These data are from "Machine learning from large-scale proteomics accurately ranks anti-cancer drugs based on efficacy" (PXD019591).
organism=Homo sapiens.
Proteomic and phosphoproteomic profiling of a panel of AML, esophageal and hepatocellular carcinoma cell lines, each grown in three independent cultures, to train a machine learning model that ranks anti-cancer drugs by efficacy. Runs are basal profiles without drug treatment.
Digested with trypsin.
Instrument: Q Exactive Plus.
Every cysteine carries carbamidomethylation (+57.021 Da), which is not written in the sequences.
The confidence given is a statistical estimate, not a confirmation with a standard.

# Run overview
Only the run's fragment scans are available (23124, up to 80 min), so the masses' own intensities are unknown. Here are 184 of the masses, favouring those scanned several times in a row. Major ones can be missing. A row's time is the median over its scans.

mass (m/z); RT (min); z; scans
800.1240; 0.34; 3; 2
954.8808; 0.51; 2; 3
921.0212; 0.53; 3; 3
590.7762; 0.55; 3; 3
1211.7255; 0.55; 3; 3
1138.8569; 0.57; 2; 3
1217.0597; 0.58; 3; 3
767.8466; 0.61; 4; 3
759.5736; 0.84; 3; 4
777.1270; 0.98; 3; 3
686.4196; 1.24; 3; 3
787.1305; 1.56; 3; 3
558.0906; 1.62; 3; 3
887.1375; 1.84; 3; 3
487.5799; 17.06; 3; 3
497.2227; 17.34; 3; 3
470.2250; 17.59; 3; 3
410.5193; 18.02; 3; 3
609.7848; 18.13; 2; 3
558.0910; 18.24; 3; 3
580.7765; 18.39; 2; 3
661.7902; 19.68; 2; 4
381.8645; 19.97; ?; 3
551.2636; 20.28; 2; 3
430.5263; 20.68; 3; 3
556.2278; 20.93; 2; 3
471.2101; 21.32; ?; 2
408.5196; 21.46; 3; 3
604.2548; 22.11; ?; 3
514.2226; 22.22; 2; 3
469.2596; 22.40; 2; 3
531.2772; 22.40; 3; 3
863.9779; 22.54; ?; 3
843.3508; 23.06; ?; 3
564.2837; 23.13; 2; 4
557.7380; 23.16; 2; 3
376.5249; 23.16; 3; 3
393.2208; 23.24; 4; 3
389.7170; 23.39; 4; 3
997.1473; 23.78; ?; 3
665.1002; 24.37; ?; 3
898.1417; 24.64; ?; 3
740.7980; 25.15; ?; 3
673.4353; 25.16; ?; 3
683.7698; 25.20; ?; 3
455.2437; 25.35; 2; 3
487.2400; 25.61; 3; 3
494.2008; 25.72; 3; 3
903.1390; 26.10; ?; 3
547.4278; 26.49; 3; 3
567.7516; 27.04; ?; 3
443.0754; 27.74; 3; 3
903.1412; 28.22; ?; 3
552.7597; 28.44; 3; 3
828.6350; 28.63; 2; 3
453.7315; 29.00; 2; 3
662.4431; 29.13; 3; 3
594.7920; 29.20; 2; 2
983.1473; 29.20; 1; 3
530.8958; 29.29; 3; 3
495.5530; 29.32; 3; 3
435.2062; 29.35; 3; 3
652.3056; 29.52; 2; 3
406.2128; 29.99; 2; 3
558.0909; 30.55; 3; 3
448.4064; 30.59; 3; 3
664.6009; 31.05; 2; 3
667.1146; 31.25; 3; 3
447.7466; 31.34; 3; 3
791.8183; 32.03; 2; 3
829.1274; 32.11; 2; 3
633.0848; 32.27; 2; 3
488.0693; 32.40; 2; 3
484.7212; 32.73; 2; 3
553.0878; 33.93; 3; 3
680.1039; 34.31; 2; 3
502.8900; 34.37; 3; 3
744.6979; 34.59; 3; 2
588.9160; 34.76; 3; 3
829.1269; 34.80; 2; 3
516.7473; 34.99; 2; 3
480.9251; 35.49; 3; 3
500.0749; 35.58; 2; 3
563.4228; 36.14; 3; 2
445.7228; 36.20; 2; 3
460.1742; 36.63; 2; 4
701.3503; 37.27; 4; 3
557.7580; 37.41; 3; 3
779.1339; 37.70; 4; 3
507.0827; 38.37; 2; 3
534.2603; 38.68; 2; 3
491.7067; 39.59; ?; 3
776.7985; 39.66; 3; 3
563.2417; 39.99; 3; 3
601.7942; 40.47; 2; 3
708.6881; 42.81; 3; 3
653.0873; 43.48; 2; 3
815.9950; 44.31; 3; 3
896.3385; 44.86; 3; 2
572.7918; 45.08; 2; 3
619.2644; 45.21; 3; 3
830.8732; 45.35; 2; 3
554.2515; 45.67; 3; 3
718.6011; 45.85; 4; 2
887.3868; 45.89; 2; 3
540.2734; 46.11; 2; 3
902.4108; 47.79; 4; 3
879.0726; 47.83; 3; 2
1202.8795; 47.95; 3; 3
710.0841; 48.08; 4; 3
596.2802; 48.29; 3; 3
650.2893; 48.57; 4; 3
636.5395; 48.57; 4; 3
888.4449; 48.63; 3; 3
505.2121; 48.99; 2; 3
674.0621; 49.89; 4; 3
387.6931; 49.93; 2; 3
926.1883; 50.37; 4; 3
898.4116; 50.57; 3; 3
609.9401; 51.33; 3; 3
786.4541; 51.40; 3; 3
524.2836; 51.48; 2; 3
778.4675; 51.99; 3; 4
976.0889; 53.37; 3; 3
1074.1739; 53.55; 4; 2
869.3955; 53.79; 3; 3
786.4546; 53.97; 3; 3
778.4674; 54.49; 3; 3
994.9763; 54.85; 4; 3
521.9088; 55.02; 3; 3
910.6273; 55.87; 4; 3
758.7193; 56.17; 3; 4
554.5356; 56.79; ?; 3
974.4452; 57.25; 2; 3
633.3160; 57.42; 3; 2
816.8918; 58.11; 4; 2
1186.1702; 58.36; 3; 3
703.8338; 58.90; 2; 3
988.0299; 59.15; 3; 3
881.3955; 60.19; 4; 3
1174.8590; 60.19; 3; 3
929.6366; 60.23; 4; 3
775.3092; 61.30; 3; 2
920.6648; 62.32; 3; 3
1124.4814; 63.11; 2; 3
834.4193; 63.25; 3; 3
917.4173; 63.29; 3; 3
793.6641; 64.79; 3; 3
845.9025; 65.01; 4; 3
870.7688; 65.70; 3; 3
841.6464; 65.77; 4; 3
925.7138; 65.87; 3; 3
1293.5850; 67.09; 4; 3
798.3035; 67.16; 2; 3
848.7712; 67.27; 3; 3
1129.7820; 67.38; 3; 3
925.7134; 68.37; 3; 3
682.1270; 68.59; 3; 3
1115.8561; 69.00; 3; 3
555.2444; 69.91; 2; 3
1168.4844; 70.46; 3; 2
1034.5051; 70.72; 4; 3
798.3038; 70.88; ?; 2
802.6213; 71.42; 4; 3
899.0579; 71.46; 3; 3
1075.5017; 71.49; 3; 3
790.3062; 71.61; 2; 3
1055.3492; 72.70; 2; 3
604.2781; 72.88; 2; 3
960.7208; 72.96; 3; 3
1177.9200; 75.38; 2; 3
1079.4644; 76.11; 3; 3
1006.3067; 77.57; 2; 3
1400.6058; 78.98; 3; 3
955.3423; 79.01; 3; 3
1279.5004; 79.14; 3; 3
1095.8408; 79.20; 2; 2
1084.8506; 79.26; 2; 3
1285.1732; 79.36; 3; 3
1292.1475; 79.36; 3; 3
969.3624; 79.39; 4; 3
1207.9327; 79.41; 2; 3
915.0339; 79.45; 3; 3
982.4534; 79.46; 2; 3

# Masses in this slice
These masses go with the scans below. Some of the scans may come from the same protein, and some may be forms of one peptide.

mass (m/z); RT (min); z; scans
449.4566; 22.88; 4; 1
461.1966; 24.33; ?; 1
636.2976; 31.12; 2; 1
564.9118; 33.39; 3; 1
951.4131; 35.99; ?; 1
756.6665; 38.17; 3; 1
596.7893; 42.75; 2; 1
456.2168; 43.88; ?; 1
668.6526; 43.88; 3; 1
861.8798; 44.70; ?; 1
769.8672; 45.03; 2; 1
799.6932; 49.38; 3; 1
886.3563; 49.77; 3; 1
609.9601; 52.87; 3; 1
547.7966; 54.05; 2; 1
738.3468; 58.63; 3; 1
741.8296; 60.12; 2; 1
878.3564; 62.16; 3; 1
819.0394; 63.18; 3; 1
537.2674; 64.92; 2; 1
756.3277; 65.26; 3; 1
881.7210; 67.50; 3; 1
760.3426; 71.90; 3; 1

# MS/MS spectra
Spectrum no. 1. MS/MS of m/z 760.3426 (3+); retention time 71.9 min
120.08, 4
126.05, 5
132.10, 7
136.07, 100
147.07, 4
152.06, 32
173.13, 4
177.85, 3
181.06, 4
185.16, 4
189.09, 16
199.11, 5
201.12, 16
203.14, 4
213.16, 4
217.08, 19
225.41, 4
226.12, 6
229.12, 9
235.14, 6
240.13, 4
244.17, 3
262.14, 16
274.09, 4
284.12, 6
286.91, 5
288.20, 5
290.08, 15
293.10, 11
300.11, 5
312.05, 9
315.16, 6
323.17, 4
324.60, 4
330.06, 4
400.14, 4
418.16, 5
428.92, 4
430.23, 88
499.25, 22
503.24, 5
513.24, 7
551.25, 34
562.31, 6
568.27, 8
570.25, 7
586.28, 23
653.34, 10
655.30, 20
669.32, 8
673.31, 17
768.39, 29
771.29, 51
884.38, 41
Assignments: y2+ +DK at 262.14, y4+ +PA at 430.23, y7+ +SSS[Phospho] at 771.29, y8+ +L at 884.38, b2+ +SE at 217.08, b5+ +SGG at 418.16, y3-H2O+ at 315.16, y5-H3PO4+ at 499.25, y6-H3PO4+ at 586.28, y7-H3PO4+ at 673.31, b5-H2O+ at 400.14, b6-H2O+ at 513.24, b7-H2O+ at 570.25, b8-H2O+ at 669.32, a2+ at 189.09, int LS-CO at 173.13, int VL-CO at 185.16, int LS at 201.12, int VL at 213.16, int VE at 229.12, int PAD at 284.12, imm. Y at 136.07
Matches:
* SESGGLGVSMVEYVLSSS[Phospho]PADK (confidence 90%)
Protein: Pumilio homolog 2 (PUM2, Q8TB72)

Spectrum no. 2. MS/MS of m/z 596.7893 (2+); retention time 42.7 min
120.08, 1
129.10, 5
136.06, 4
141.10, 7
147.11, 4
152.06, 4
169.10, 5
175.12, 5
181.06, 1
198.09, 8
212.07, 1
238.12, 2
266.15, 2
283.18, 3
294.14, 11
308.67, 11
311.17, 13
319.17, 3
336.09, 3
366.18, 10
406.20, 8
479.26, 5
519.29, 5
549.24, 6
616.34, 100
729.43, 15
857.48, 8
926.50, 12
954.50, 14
Assignments: y1+ +R at 175.12, y3+ +GS at 319.17, y4+ +S at 406.20, y5+ +L at 519.29, y6+ +P at 616.34, y6++ at 308.67, y7+ +L at 729.43, y8+ +Q at 857.48, b2+ +AP at 169.10, b3+ +S[Phospho] at 336.09, y9-H3PO4+ at 926.50, b3-H3PO4+ at 238.12, b4-H3PO4+ at 366.18, b5-H3PO4+ at 479.26, a2+ at 141.10
Matches:
* APS[Phospho]QLPLSGSR (confidence 99%)
Protein: Kinesin-like protein KIFC1 (KIFC1, Q9BW19)

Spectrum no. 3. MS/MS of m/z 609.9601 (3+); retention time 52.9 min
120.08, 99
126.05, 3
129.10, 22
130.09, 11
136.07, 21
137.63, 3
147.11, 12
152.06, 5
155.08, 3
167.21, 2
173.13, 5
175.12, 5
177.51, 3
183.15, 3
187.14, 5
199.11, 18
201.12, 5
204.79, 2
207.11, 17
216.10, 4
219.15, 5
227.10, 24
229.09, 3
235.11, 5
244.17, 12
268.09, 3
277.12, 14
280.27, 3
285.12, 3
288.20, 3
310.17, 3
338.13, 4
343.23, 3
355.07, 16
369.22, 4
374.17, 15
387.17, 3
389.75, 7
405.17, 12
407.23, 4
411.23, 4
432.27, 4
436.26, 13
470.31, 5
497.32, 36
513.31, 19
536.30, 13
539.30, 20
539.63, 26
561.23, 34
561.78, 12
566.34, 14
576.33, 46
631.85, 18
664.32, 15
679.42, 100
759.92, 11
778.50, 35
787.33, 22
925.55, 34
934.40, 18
Assignments: y1+ +K at 147.11, y2+ +P at 244.17, y4+ +PR at 497.32, y5+ +S[Phospho] at 664.32, b2+ +QS at 216.10, y1-H2O+ at 129.10, y1-NH3+ at 130.09, y5-H3PO4+ at 566.34, y6-H3PO4+ at 679.42, y7-H3PO4+ at 778.50, y7-H3PO4++ at 389.75, y8-H3PO4+ at 925.55, y10-H3PO4++ at 576.33, b3-H2O+ at 285.12, b5-H2O+ at 561.23, b7-H2O+ at 787.33, b8-H2O+ at 934.40, int EP-CO at 199.11, int SF-CO at 207.11, int EP at 227.10, int SF at 235.11, int FE at 277.12, int FEP at 374.17, imm. F at 120.08
Matches:
* QSSFEPEFVIS[Phospho]PRPK (confidence 99%)
Protein: RecQ-mediated genome instability protein 1 (RMI1, Q9H9A7)

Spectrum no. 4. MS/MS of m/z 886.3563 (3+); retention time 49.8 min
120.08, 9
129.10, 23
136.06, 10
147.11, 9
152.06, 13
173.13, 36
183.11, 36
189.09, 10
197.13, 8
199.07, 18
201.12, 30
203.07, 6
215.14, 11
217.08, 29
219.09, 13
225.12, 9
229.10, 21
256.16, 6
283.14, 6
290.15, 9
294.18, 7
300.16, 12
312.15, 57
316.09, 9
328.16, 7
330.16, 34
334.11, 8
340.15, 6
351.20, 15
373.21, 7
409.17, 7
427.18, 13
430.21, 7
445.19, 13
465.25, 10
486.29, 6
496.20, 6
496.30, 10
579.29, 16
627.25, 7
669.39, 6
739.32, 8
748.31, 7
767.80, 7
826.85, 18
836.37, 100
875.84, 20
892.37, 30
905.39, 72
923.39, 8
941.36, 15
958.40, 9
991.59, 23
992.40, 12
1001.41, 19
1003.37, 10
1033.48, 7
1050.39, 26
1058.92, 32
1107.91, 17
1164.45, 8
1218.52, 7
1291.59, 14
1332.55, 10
Assignments: y1+ +K at 147.11, y2+ +F at 294.18, y3+ +G at 351.20, y4+ +N at 465.25, y5+ +N at 579.29, y5++ at 290.15, y6+ +C at 739.32, y7+ +P at 836.37, y8+ +S[Phospho] at 1003.37, y11+ +NSK at 1332.55, y13++ +SD at 767.80, y15++ +SE at 875.84, y16++ +M at 941.36, y18++ +SM at 1050.39, y19++ +D at 1107.91, y20++ +L at 1164.45, b2+ +IS at 201.12, b3+ +E at 330.16, y1-H2O+ at 129.10, y8-H3PO4+ at 905.39, y9-H3PO4+ at 1033.48, y15-H3PO4++ at 826.85, y16-H3PO4++ at 892.37, y18-H3PO4++ at 1001.41, y19-H3PO4++ at 1058.92, b2-H2O+ at 183.11, b3-H2O+ at 312.15, a2+ at 173.13, int SE-CO at 189.09, int SE-H2O at 199.07, int DS at 203.07, int SE at 217.08, int DSM-H2O at 316.09, int DSM at 334.11, int SELD at 445.19, imm. F at 120.08
Matches:
* ISELDSMMSESDNSKS[Phospho]PCNNGFK (confidence 98%)
Protein: ORC ubiquitin ligase 1 (OBI1, Q5W0B1)

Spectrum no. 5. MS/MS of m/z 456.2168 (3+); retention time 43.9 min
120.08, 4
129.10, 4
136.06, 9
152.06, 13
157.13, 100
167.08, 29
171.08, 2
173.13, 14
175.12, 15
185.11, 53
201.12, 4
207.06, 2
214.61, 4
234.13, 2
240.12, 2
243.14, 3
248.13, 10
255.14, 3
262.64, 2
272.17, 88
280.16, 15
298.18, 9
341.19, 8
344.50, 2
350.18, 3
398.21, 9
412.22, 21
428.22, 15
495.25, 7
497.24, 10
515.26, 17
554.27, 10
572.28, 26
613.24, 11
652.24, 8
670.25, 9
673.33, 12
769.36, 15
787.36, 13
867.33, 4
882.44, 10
Assignments: y1+ +R at 175.12, y2+ +P at 272.17, y5+ +SSS[Phospho] at 613.24, y6+ +G at 670.25, y2-NH3+ at 255.14, y3-H3PO4+ at 341.19, y4-H3PO4+ at 428.22, y5-H3PO4+ at 515.26, y6-H3PO4+ at 572.28, y6-H2O+ at 652.24, y7-H3PO4+ at 673.33, y8-H3PO4+ at 787.36, y8-H2O+ at 867.33, a2+ at 157.13, int SL-CO at 173.13, int SL at 201.12, int LPS-H2O at 280.16, int LPS at 298.18, int PSLN at 412.22
Matches:
* ALPSLNTGSSS[Phospho]PR (confidence 95%)
Protein: TRAF-type zinc finger domain-containing protein 1 (TRAFD1, O14545)

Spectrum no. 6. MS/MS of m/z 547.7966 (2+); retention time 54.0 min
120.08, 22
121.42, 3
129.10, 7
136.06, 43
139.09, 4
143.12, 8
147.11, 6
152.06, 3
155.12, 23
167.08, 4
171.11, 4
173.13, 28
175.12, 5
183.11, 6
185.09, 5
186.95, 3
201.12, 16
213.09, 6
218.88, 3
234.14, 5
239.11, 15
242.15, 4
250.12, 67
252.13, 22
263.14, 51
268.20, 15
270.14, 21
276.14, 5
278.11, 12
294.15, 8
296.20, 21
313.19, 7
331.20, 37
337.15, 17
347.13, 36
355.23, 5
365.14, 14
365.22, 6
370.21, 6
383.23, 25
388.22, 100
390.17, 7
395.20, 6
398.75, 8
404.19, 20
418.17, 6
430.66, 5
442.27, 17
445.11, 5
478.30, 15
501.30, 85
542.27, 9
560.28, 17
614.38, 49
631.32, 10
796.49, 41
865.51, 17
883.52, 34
Assignments: y1+ +K at 147.11, y2+ +S at 234.14, y3+ +P at 331.20, y4+ +G at 388.22, y5+ +I at 501.30, y6+ +I at 614.38, b2+ +LS at 201.12, y1-H2O+ at 129.10, y3-H2O+ at 313.19, y4-H2O+ at 370.21, y5-H2O++ at 242.15, y7-H2O++ at 355.23, y8-H3PO4+ at 796.49, y8-H3PO4++ at 398.75, y9-H3PO4+ at 883.52, y9-H3PO4++ at 442.27, b2-H2O+ at 183.11, b3-H3PO4+ at 270.14, b4-H3PO4+ at 383.23, a2+ at 173.13, int IG-CO at 143.12, int PS-H2O at 167.08, int IG at 171.11, int PS at 185.09
Matches:
* LSS[Phospho]LIIGPSK (confidence 99%)
Protein: La-related protein 4B (LARP4B, Q92615)

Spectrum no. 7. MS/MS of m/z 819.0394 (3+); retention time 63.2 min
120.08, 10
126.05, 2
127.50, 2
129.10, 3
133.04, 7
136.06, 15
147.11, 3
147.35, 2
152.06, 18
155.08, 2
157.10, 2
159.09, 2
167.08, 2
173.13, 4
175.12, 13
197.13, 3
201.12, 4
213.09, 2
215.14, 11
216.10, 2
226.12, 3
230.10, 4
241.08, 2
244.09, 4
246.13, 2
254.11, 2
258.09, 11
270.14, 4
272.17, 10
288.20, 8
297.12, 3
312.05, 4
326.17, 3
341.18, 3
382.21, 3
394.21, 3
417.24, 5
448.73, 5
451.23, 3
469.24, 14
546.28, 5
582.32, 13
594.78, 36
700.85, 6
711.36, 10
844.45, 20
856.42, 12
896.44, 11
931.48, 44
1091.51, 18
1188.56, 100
Assignments: y1+ +R at 175.12, y2+ +L at 288.20, y3+ +E at 417.24, y4+ +E at 546.28, y8+ at 844.45, y9+ +S at 931.48, y10+ +C at 1091.51, y11+ +P at 1188.56, y11++ at 594.78, b2+ +SL at 201.12, b3-H3PO4+ at 270.14, b4-H3PO4+ at 341.18, b6-H3PO4+ at 469.24, b7-H3PO4+ at 582.32, b8-H3PO4+ at 711.36, b10-H3PO4+ at 896.44, a2+ at 173.13, int EN-CO at 216.10, int PC-CO at 230.10, int EN at 244.09, int PC at 258.09, imm. C(cam) at 133.04
Matches:
* SLS[Phospho]AGAIENACLPCSGGALEELR (confidence 90%)
* S[Phospho]LSAGAIENACLPCSGGALEELR (confidence 5%)
Same sequence; the site is what is uncertain.
Protein: Centrosomal protein of 152 kDa (CEP152, O94986)

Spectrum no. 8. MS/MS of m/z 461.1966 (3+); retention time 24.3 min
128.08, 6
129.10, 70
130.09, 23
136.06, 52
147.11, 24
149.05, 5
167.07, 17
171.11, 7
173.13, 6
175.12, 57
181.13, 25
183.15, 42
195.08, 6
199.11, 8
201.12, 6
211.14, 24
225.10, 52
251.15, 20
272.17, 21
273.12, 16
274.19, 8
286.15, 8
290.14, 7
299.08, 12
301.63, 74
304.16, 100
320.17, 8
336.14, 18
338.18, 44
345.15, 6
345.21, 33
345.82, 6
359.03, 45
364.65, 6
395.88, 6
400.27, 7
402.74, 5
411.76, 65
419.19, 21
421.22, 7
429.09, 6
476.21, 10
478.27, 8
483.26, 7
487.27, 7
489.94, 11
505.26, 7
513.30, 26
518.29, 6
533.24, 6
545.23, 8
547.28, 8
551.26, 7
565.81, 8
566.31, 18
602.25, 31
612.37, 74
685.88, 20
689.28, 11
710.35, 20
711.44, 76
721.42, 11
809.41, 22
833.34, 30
Assignments: y1+ +R at 175.12, y2+ +E at 304.16, y3+ +D at 419.19, y4+ +G at 476.21, b2+ +IS at 201.12, b3+ +H at 338.18, y2-H2O+ at 286.15, y5-H3PO4+ at 545.23, y5-H3PO4++ at 273.12, y6-H3PO4+ at 602.25, y6-H3PO4++ at 301.63, y7-H3PO4+ at 689.28, y7-H3PO4++ at 345.15, y9-H3PO4+ at 833.34, b3-H2O+ at 320.17, a2+ at 173.13
Matches:
* ISHLSGSGS[Phospho]GDER (confidence 98%)
Protein: RNA-binding protein 15 (RBM15, Q96T37)

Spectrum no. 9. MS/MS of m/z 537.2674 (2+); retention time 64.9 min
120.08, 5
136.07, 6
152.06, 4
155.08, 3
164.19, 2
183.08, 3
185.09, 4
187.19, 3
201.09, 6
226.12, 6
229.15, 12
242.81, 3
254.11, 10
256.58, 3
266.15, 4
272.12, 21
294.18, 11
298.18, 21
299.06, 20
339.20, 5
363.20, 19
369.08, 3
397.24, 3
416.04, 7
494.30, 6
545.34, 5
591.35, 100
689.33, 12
Assignments: y2+ +PL at 229.15, y6+ at 689.33, b2+ +EA at 201.09, b3+ +A at 272.12, y3-H3PO4+ at 298.18, y4-H3PO4+ at 397.24, y5-H3PO4+ at 494.30, y6-H3PO4+ at 591.35, b2-H2O+ at 183.08, b3-H2O+ at 254.11, int PPV at 294.18
Matches:
* EAALPPVS[Phospho]PL (confidence 99%)
Protein: Eukaryotic translation initiation factor 4 gamma 1 (EIF4G1, Q04637)

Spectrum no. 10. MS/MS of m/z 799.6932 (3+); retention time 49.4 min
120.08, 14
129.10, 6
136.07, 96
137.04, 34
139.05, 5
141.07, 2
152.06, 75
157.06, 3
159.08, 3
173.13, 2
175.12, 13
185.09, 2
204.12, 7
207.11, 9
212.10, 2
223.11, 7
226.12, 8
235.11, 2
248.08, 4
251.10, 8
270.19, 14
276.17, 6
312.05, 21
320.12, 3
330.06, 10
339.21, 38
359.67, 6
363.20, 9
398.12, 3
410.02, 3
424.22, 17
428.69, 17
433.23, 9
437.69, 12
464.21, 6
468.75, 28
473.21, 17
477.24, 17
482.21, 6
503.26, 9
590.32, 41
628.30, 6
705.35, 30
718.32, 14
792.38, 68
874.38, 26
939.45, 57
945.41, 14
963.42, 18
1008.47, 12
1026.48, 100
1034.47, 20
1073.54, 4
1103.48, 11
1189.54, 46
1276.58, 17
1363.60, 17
Assignments: y1+ +R at 175.12, y2+ +T at 276.17, y3+ +S at 363.20, y4+ +N at 477.24, y5+ +L at 590.32, y6+ +D at 705.35, y7+ +S at 792.38, y8+ +F at 939.45, y9+ +S at 1026.48, y10+ +Y at 1189.54, y11+ +S at 1276.58, y12+ +S at 1363.60, b2+ +RL at 270.19, b6+ at 718.32, b6++ at 359.67, b9+ +SSA at 963.42, b9++ at 482.21, b10+ +A at 1034.47, y9-H2O+ at 1008.47, b3-H3PO4+ at 339.21, b8-H2O+ at 874.38, b8-H2O++ at 437.69, b9-H2O+ at 945.41, b9-H3PO4++ at 433.23, b9-H2O++ at 473.21, b10-H3PO4++ at 468.75, b11-H2O+ at 1103.48, int SA-H2O at 141.07, int SA at 159.08, int PS at 185.09, int SF-CO at 207.11, int SY-CO at 223.11, int SF at 235.11, int SY at 251.10, imm. F at 120.08
Matches:
* RLS[Phospho]PPSSSAASSYSFSDLNSTR (confidence 95%)
Protein: Emerin (EMD, P50402)

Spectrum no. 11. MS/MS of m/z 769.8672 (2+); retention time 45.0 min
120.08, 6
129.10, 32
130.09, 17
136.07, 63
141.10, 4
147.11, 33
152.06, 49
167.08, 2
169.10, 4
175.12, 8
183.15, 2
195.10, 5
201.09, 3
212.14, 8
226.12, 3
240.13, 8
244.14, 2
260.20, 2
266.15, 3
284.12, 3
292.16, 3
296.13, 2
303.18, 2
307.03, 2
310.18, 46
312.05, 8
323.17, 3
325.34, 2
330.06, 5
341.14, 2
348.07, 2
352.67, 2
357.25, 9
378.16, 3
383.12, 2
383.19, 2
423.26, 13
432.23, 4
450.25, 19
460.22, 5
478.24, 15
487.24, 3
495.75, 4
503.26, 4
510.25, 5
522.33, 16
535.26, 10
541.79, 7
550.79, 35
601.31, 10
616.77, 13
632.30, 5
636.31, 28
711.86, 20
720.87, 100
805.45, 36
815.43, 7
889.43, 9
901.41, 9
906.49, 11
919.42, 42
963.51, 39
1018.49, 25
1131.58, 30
Assignments: y1+ +K at 147.11, y2+ +Y at 310.18, y3+ +L at 423.26, y4+ +V at 522.33, y7+ +PAD at 805.45, y8+ +T at 906.49, y9+ +G at 963.51, y10++ +H at 550.79, y11++ +T at 601.31, y1-H2O+ at 129.10, y1-NH3+ at 130.09, y2-H2O+ at 292.16, y10-H2O++ at 541.79, b3-H3PO4+ at 240.13, b5-H3PO4+ at 478.24, b6-H3PO4+ at 535.26, b7-H3PO4+ at 636.31, b10-H3PO4+ at 919.42, b10-H3PO4++ at 460.22, b11-H3PO4+ at 1018.49, b12-H3PO4+ at 1131.58, precursor-H3PO4++ at 720.87, int PA-CO at 141.10, int PA at 169.10, int PAD at 284.12, int THG at 296.13, int PADV at 383.19
Matches:
* GS[Phospho]ITHGTPADVLYK (confidence 60%)
* GSIT[Phospho]HGTPADVLYK (confidence 40%)
Same sequence; the site is what is uncertain.
Protein: Nuclear receptor corepressor 2 (NCOR2, Q9Y618)

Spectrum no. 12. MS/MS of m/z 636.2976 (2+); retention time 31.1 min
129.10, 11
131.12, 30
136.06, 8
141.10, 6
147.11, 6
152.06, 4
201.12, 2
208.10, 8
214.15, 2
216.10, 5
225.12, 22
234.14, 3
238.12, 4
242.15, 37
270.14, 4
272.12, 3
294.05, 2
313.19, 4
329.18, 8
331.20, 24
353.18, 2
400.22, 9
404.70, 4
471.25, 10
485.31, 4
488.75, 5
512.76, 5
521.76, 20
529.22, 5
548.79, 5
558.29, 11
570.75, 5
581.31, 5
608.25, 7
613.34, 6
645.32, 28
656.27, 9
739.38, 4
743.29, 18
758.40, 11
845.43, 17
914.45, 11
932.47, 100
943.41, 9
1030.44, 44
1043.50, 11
Assignments: y1+ +K at 147.11, y2+ +S at 234.14, y3+ +P at 331.20, y6+ +SAS[Phospho] at 656.27, y7+ +S at 743.29, y9+ +SL at 943.41, y10+ +S at 1030.44, b2+ +IQ at 242.15, b3+ +S at 329.18, y1-H2O+ at 129.10, y3-H2O+ at 313.19, y4-H3PO4+ at 400.22, y5-H3PO4+ at 471.25, y6-H3PO4+ at 558.29, y7-H3PO4+ at 645.32, y8-H3PO4+ at 758.40, y9-H3PO4+ at 845.43, y10-H3PO4+ at 932.47, y11-H2O++ at 570.75, b2-NH3+ at 225.12, a2+ at 214.15, int SL at 201.12, int QS at 216.10
Matches:
* IQSSLSSAS[Phospho]PSK (confidence 98%)
Protein: ORC ubiquitin ligase 1 (OBI1, Q5W0B1)

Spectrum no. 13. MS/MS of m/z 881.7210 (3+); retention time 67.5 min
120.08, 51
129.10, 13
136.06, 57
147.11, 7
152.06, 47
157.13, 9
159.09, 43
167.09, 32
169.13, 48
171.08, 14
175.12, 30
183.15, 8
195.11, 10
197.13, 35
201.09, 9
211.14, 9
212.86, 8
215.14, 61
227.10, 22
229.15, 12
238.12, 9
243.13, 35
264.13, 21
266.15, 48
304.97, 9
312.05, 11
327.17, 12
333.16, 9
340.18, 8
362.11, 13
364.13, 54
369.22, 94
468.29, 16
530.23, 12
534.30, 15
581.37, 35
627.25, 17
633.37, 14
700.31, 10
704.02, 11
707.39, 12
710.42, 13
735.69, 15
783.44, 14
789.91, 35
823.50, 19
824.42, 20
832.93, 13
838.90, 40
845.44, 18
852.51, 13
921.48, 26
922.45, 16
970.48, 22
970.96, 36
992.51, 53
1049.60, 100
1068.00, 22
Assignments: y1+ +R at 175.12, y3+ +PP at 369.22, y4+ +V at 468.29, y5+ +L at 581.37, y6+ +E at 710.42, y7+ +L at 823.50, y9+ +PE at 1049.60, y14++ at 838.90, b2+ +LE at 243.13, b3+ +P at 340.18, y14-H3PO4++ at 789.91, a2+ at 215.14, int S[Phospho]PP at 362.11, int PVS[Phospho] at 364.13
Matches:
* LEPVS[Phospho]PPS[Phospho]PPHT[Phospho]DPELELVPPR (confidence 95%)
Protein: Nuclear receptor corepressor 2 (NCOR2, Q9Y618)

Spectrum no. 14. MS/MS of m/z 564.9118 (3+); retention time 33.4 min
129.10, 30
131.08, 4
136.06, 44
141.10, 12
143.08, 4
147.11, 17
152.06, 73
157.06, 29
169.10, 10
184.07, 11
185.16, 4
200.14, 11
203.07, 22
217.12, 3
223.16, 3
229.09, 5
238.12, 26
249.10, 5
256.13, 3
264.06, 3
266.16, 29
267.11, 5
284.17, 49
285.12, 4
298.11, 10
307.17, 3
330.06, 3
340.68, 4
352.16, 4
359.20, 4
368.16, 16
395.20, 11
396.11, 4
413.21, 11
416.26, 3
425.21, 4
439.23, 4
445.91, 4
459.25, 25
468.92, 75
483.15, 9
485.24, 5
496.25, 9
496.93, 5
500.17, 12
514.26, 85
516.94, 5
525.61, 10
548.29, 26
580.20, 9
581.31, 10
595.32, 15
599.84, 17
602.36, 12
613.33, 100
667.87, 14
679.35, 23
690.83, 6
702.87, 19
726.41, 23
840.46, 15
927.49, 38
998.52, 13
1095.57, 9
Assignments: y1+ +K at 147.11, y2+ +H at 284.17, y3+ +E at 413.21, y4+ +T at 514.26, y5+ +V at 613.33, y5++ at 307.17, y6+ +I at 726.41, y7+ +N at 840.46, y8+ +S at 927.49, y9+ +A at 998.52, y10+ +P at 1095.57, y10++ at 548.29, b2+ +SD at 203.07, y1-H2O+ at 129.10, y2-H2O+ at 266.16, y3-H2O+ at 395.20, y4-H2O+ at 496.25, y5-H2O+ at 595.32, b5-H3PO4+ at 500.17, int PA-CO at 141.10, int PA at 169.10, int NN at 229.09, int PAS-H2O at 238.12, int EH-H2O at 249.10, int PAS at 256.13, int EH at 267.11, int TEH at 368.16
Matches:
* SDNNS[Phospho]PASNIVTEHK (confidence 98%)
Protein: Gametocyte-specific factor 1 (GTSF1, Q8WW33)

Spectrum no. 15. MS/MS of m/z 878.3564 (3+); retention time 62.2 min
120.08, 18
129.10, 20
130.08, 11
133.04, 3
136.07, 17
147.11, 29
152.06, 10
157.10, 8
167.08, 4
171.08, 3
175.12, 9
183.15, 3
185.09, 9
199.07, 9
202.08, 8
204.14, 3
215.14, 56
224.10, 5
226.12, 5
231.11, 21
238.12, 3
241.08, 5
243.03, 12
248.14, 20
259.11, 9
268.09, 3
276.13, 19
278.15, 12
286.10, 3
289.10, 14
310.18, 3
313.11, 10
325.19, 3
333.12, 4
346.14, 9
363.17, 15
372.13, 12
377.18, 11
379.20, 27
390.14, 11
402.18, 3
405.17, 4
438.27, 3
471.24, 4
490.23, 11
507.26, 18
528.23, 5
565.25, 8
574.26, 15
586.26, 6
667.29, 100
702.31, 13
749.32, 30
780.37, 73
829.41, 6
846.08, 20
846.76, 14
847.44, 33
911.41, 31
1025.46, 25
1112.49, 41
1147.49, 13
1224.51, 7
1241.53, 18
Assignments: y1+ +K at 147.11, y2+ +M at 278.15, y3+ +T at 379.20, y4+ +Q at 507.26, y5+ +C at 667.29, y6+ +I at 780.37, y7+ +M at 911.41, y8+ +N at 1025.46, y9+ +S at 1112.49, y10+ +E at 1241.53, b2+ +QF at 276.13, b3+ +S at 363.17, y1-H2O+ at 129.10, y1-NH3+ at 130.08, y4-NH3+ at 490.23, y10-NH3+ at 1224.51, b2-NH3+ at 259.11, b3-NH3+ at 346.14, b6-H3PO4+ at 586.26, b7-H3PO4+ at 749.32, a2+ at 248.14, int SP-CO at 157.10, int SP-H2O at 167.08, int SP at 185.09, int SN at 202.08, int CQ at 289.10, int SNM at 333.12, int CQT-H2O at 372.13, int CQT at 390.14, int ICQ at 402.18, imm. F at 120.08, imm. C(cam) at 133.04
Matches:
* QFSPS[Phospho]GYLSDTEESNMICQTMK (confidence 60%)
* QFSPSGYLS[Phospho]DTEESNMICQTMK (confidence 30%)
* QFSPSGYLSDT[Phospho]EESNMICQTMK (confidence 5%)
Same sequence; the site is what is uncertain.
Protein: Centrosomal protein of 152 kDa (CEP152, O94986)

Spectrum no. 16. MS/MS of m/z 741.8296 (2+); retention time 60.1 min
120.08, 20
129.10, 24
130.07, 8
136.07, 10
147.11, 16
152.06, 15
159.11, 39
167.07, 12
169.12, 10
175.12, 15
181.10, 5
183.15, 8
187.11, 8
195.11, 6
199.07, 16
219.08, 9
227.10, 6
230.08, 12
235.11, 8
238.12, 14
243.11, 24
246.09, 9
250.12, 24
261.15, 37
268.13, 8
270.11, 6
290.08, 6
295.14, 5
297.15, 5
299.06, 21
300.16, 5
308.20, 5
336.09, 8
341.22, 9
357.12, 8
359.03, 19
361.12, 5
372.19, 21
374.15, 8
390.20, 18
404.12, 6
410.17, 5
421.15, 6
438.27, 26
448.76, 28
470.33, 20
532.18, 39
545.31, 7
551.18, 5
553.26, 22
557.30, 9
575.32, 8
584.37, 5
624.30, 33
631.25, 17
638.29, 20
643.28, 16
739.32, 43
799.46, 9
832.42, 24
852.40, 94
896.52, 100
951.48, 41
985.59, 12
Assignments: y1+ +K at 147.11, y2+ +N at 261.15, y3+ +E at 390.20, y4+ +Y at 553.26, y5+ +A at 624.30, y6+ +D at 739.32, y7+ +L at 852.40, y8+ +V at 951.48, b2+ +[Carbamyl]-DM at 290.08, b3+ +N at 404.12, b4+ +Q at 532.18, b5+ +V at 631.25, y1-H2O+ at 129.10, y3-H2O+ at 372.19, int LDA at 300.16, int QVL at 341.22, int MNQ at 374.15
Matches:
* [Carbamyl]-DMNQVLDAYENK (confidence 90%)
Protein: Tryptophan--tRNA ligase, cytoplasmic (WARS1, P23381)

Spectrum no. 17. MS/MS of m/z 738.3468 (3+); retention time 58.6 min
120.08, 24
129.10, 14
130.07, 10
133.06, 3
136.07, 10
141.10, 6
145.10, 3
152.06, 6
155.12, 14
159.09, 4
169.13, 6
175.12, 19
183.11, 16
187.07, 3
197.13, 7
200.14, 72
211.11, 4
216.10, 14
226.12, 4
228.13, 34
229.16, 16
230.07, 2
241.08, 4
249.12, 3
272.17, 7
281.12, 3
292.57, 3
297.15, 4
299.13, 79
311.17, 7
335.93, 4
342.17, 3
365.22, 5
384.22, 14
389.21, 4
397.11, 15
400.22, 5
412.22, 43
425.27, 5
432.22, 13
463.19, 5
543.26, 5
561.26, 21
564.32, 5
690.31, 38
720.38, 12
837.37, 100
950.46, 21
Assignments: y1+ +R at 175.12, y3+ +QE at 432.22, y4+ +E at 561.26, y5+ +E at 690.31, y6+ +F at 837.37, y7+ +L at 950.46, b2+ +NI at 228.13, b4+ +TA at 400.22, b2-NH3+ at 211.11, b3-H2O+ at 311.17, a2+ at 200.14, int NNL at 342.17, imm. F at 120.08
Matches:
* NITAQVS[Phospho]IQNNLFEEQER (confidence 90%)
Protein: TRAF-type zinc finger domain-containing protein 1 (TRAFD1, O14545)

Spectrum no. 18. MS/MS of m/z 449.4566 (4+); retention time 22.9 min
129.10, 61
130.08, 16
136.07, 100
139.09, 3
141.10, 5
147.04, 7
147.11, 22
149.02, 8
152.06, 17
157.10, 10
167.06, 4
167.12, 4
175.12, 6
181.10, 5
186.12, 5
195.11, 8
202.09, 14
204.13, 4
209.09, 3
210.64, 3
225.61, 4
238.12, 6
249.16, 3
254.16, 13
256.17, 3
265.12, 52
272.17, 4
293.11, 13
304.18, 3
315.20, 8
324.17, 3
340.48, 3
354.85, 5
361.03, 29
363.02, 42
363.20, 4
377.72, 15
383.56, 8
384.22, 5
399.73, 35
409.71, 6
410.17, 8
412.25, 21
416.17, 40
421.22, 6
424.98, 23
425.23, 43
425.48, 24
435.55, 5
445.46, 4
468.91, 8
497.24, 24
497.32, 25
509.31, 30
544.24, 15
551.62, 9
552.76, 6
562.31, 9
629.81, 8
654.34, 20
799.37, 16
Assignments: y1+ +K at 147.11, y3+ +PA at 315.20, y4+ +P at 412.25, y5+ +P at 509.31, b2+ +YE at 293.11, y1-H2O+ at 129.10, y1-NH3+ at 130.08, y12-H3PO4++ at 654.34, a2+ at 265.12, int PPPA at 363.20, imm. Y at 136.07
Matches:
* YEPSDKDRQS[Phospho]PPPAK (confidence 60%)
* YEPS[Phospho]DKDRQSPPPAK (confidence 30%)
Same sequence; the site is what is uncertain.
Protein: Zinc finger CCCH domain-containing protein 18 (ZC3H18, Q86VM9)

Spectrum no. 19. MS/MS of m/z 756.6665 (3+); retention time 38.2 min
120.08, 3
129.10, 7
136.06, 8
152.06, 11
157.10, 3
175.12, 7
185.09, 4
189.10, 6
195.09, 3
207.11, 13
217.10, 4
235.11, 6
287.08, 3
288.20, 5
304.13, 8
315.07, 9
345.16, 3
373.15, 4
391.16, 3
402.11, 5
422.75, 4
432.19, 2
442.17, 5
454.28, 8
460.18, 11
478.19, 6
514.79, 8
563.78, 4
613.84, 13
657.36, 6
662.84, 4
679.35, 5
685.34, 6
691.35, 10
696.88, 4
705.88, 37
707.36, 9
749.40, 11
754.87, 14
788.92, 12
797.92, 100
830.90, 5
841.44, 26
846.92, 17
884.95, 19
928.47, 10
Assignments: y1+ +R at 175.12, y2+ +I at 288.20, y9++ at 563.78, y11++ +PT at 662.84, y13++ +PS at 754.87, y15++ +PS at 846.92, b2+ +S[Phospho]F at 315.07, b3+ +S at 402.11, y4-H3PO4+ at 454.28, y7-H3PO4++ at 422.75, y9-H3PO4++ at 514.79, y11-H3PO4++ at 613.84, y12-H3PO4++ at 657.36, y13-H3PO4++ at 705.88, y14-H3PO4++ at 749.40, y15-H3PO4++ at 797.92, y16-H3PO4++ at 841.44, y17-H3PO4++ at 884.95, y18-H3PO4++ at 928.47, b2-H3PO4+ at 217.10, b3-H3PO4+ at 304.13, b4-H3PO4+ at 391.16, b5-H3PO4+ at 478.19, a2+ at 287.08, int SP-CO at 157.10, int SP at 185.09, int FS-CO at 207.11, int FS at 235.11, imm. F at 120.08
Matches:
* S[Phospho]FSSSPSPSPTPSPHRPS[Phospho]IR (confidence 70%)
* SFS[Phospho]SSPSPSPTPSPHRPS[Phospho]IR (confidence 15%)
* S[Phospho]FSSSPSPSPTPS[Phospho]PHRPSIR (confidence 10%)
Same sequence; the site is what is uncertain.
Protein: Zinc finger CCCH domain-containing protein 18 (ZC3H18, Q86VM9)

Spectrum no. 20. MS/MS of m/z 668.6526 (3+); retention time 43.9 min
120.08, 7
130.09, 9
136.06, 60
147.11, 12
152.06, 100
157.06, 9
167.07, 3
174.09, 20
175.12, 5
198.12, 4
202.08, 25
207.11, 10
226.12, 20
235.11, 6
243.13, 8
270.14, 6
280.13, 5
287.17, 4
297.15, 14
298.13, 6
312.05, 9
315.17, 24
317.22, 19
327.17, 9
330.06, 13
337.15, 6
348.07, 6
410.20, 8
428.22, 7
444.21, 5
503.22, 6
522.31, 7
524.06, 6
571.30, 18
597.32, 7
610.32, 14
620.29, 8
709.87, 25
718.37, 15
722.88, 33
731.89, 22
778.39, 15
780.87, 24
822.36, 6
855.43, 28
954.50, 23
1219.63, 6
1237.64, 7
Assignments: y1+ +K at 147.11, y3+ +GI at 317.22, y7+ at 718.37, y8+ +H at 855.43, y8++ at 428.22, y9+ +V at 954.50, y14++ at 780.87, b2+ +NS at 202.08, b3+ +L at 315.17, b4+ +E at 444.21, y1-NH3+ at 130.09, y12-H3PO4+ at 1237.64, y14-H3PO4++ at 731.89, b3-H2O+ at 297.15, a2+ at 174.09, a3+ at 287.17
Matches:
* NSLEPQT[Phospho]TVVHNATDGIK (confidence 60%)
* NSLEPQTT[Phospho]VVHNATDGIK (confidence 40%)
Same sequence; the site is what is uncertain.
Protein: Isoform 9 of Calcium/calmodulin-dependent protein kinase type II subunit gamma (CAMK2G, Q13555-9)

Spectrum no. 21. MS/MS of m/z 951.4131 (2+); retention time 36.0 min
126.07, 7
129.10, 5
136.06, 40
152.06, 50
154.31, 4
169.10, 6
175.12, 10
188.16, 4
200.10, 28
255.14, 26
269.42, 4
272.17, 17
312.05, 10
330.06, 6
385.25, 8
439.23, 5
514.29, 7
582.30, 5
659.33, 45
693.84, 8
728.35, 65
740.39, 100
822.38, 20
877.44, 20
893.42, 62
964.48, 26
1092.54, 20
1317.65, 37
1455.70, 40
Assignments: y1+ +R at 175.12, y2+ +P at 272.17, y3+ +L at 385.25, y4+ +E at 514.29, y6+ +PE at 740.39, y7+ +H at 877.44, y8+ +S at 964.48, y9+ +Q at 1092.54, y10++ +A at 582.30, y12+ +PG at 1317.65, y12++ at 659.33, b3+ +AAG at 200.10, y2-NH3+ at 255.14, y13-H3PO4++ at 693.84
Matches:
* AAGMSS[Phospho]PGAQSHPEELPR (confidence 95%)
Protein: Unconventional myosin-IXb (MYO9B, Q13459)

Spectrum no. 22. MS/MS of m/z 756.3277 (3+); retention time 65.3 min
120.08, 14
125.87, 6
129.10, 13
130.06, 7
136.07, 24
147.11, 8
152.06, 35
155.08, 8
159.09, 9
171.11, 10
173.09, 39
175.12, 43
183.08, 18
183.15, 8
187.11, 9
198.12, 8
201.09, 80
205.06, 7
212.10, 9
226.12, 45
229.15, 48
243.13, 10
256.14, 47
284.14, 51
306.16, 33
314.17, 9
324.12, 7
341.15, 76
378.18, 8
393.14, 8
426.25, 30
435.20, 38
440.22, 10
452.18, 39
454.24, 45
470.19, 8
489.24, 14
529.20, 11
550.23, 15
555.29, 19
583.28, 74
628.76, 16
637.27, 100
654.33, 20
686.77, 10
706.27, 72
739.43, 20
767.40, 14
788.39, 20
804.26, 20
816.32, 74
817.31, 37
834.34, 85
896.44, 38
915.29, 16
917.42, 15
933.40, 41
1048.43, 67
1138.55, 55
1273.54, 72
Assignments: y1+ +R at 175.12, y2+ +M at 306.16, y3+ +E at 435.20, y4+ +D at 550.23, y5+ +S at 637.27, y6+ +S[Phospho] at 804.26, b2+ +EA at 201.09, b3+ +L at 314.17, b6+ +PWG at 654.33, b7+ +L at 767.40, b8+ +E at 896.44, y6-H3PO4+ at 706.27, y7-H3PO4+ at 834.34, y7-NH3+ at 915.29, y8-H3PO4+ at 933.40, y9-H3PO4+ at 1048.43, y11-H3PO4+ at 1273.54, b2-H2O+ at 183.08, a2+ at 173.09, int GL at 171.11, int PQ-CO at 198.12, int PQ at 226.12, int LE at 243.13, int PW-CO at 256.14, int PW at 284.14, int PQD at 341.15, int LPWG at 454.24, int PWGLE at 583.28, imm. W at 159.09
Matches:
* EALPWGLEPQDVQS[Phospho]SDEMR (confidence 55%)
* EALPWGLEPQDVQSS[Phospho]DEMR (confidence 40%)
Same sequence; the site is what is uncertain.
Protein: Zinc finger protein 768 (ZNF768, Q9H5H4)

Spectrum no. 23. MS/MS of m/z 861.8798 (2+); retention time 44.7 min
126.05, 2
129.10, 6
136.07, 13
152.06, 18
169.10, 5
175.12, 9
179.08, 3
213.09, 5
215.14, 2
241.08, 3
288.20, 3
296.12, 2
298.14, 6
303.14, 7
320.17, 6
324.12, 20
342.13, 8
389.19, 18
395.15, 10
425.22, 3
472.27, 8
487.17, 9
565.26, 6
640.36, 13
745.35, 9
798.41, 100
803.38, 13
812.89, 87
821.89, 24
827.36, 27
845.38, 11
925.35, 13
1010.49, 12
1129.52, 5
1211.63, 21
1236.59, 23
Assignments: y1+ +R at 175.12, y3+ +SY at 425.22, y6+ +PYL at 798.41, y8+ +PD at 1010.49, y10+ +PE at 1236.59, b2+ +YR at 320.17, b3+ +S[Phospho] at 487.17, b7+ at 925.35, b2-NH3+ at 303.14, b3-H3PO4+ at 389.19, b7-H3PO4+ at 827.36, precursor-H3PO4++ at 812.89, int PD at 213.09, int EPD-H2O at 324.12, int EPD at 342.13
Matches:
* YRS[Phospho]PEPDPYLSYR (confidence 99%)
Protein: Dual specificity protein kinase CLK3 (CLK3, P49761)

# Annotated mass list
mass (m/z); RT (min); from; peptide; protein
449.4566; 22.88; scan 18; YEPSDKDRQS[Phospho]PPPAK (site uncertain); ZC3H18
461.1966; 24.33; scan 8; ISHLSGSGS[Phospho]GDER; RBM15
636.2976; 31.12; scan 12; IQSSLSSAS[Phospho]PSK; OBI1
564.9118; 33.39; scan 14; SDNNS[Phospho]PASNIVTEHK; GTSF1
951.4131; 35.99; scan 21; AAGMSS[Phospho]PGAQSHPEELPR; MYO9B
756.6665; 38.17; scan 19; S[Phospho]FSSSPSPSPTPSPHRPS[Phospho]IR (site uncertain); ZC3H18
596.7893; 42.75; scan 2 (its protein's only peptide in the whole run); APS[Phospho]QLPLSGSR; KIFC1 (rests on one peptide)
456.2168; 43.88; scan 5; ALPSLNTGSSS[Phospho]PR; TRAFD1
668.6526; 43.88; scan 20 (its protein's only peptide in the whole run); NSLEPQT[Phospho]TVVHNATDGIK (site uncertain); CAMK2G (rests on one peptide)
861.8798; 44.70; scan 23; YRS[Phospho]PEPDPYLSYR; CLK3
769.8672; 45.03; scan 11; GS[Phospho]ITHGTPADVLYK (site uncertain); NCOR2
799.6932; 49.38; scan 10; RLS[Phospho]PPSSSAASSYSFSDLNSTR; EMD
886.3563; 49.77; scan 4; ISELDSMMSESDNSKS[Phospho]PCNNGFK; OBI1
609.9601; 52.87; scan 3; QSSFEPEFVIS[Phospho]PRPK; RMI1
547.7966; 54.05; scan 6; LSS[Phospho]LIIGPSK; LARP4B
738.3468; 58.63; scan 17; NITAQVS[Phospho]IQNNLFEEQER; TRAFD1
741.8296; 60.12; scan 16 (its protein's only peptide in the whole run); [Carbamyl]-DMNQVLDAYENK; WARS1 (rests on one peptide)
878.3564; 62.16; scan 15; QFSPS[Phospho]GYLSDTEESNMICQTMK (site uncertain); CEP152
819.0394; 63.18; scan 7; SLS[Phospho]AGAIENACLPCSGGALEELR (site uncertain); CEP152
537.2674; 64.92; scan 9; EAALPPVS[Phospho]PL; EIF4G1
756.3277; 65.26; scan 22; EALPWGLEPQDVQS[Phospho]SDEMR (site uncertain); ZNF768
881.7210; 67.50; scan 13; LEPVS[Phospho]PPS[Phospho]PPHT[Phospho]DPELELVPPR; NCOR2
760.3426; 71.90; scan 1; SESGGLGVSMVEYVLSSS[Phospho]PADK; PUM2

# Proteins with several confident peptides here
- Scans 4 and 12: 2 peptides of ORC ubiquitin ligase 1 (OBI1, Q5W0B1). These scans cover residues 538-560 and 711-722 of its 726 residues.
- Scans 5 and 17: 2 peptides of TRAF-type zinc finger domain-containing protein 1 (TRAFD1, O14545). These scans cover residues 203-220 and 317-329 of its 582 residues.
- Scans 7 and 15: 2 peptides of Centrosomal protein of 152 kDa (CEP152, O94986). These scans cover residues 1245-1267 and 1610-1631 of its 1710 residues.
- Scans 11 and 13: 2 peptides of Nuclear receptor corepressor 2 (NCOR2, Q9Y618). These scans cover residues 145-166 and 1227-1240 of its 2514 residues.
- Scans 18 and 19: 2 peptides of Zinc finger CCCH domain-containing protein 18 (ZC3H18, Q86VM9). These scans cover residues 601-620 and 833-847 of its 953 residues.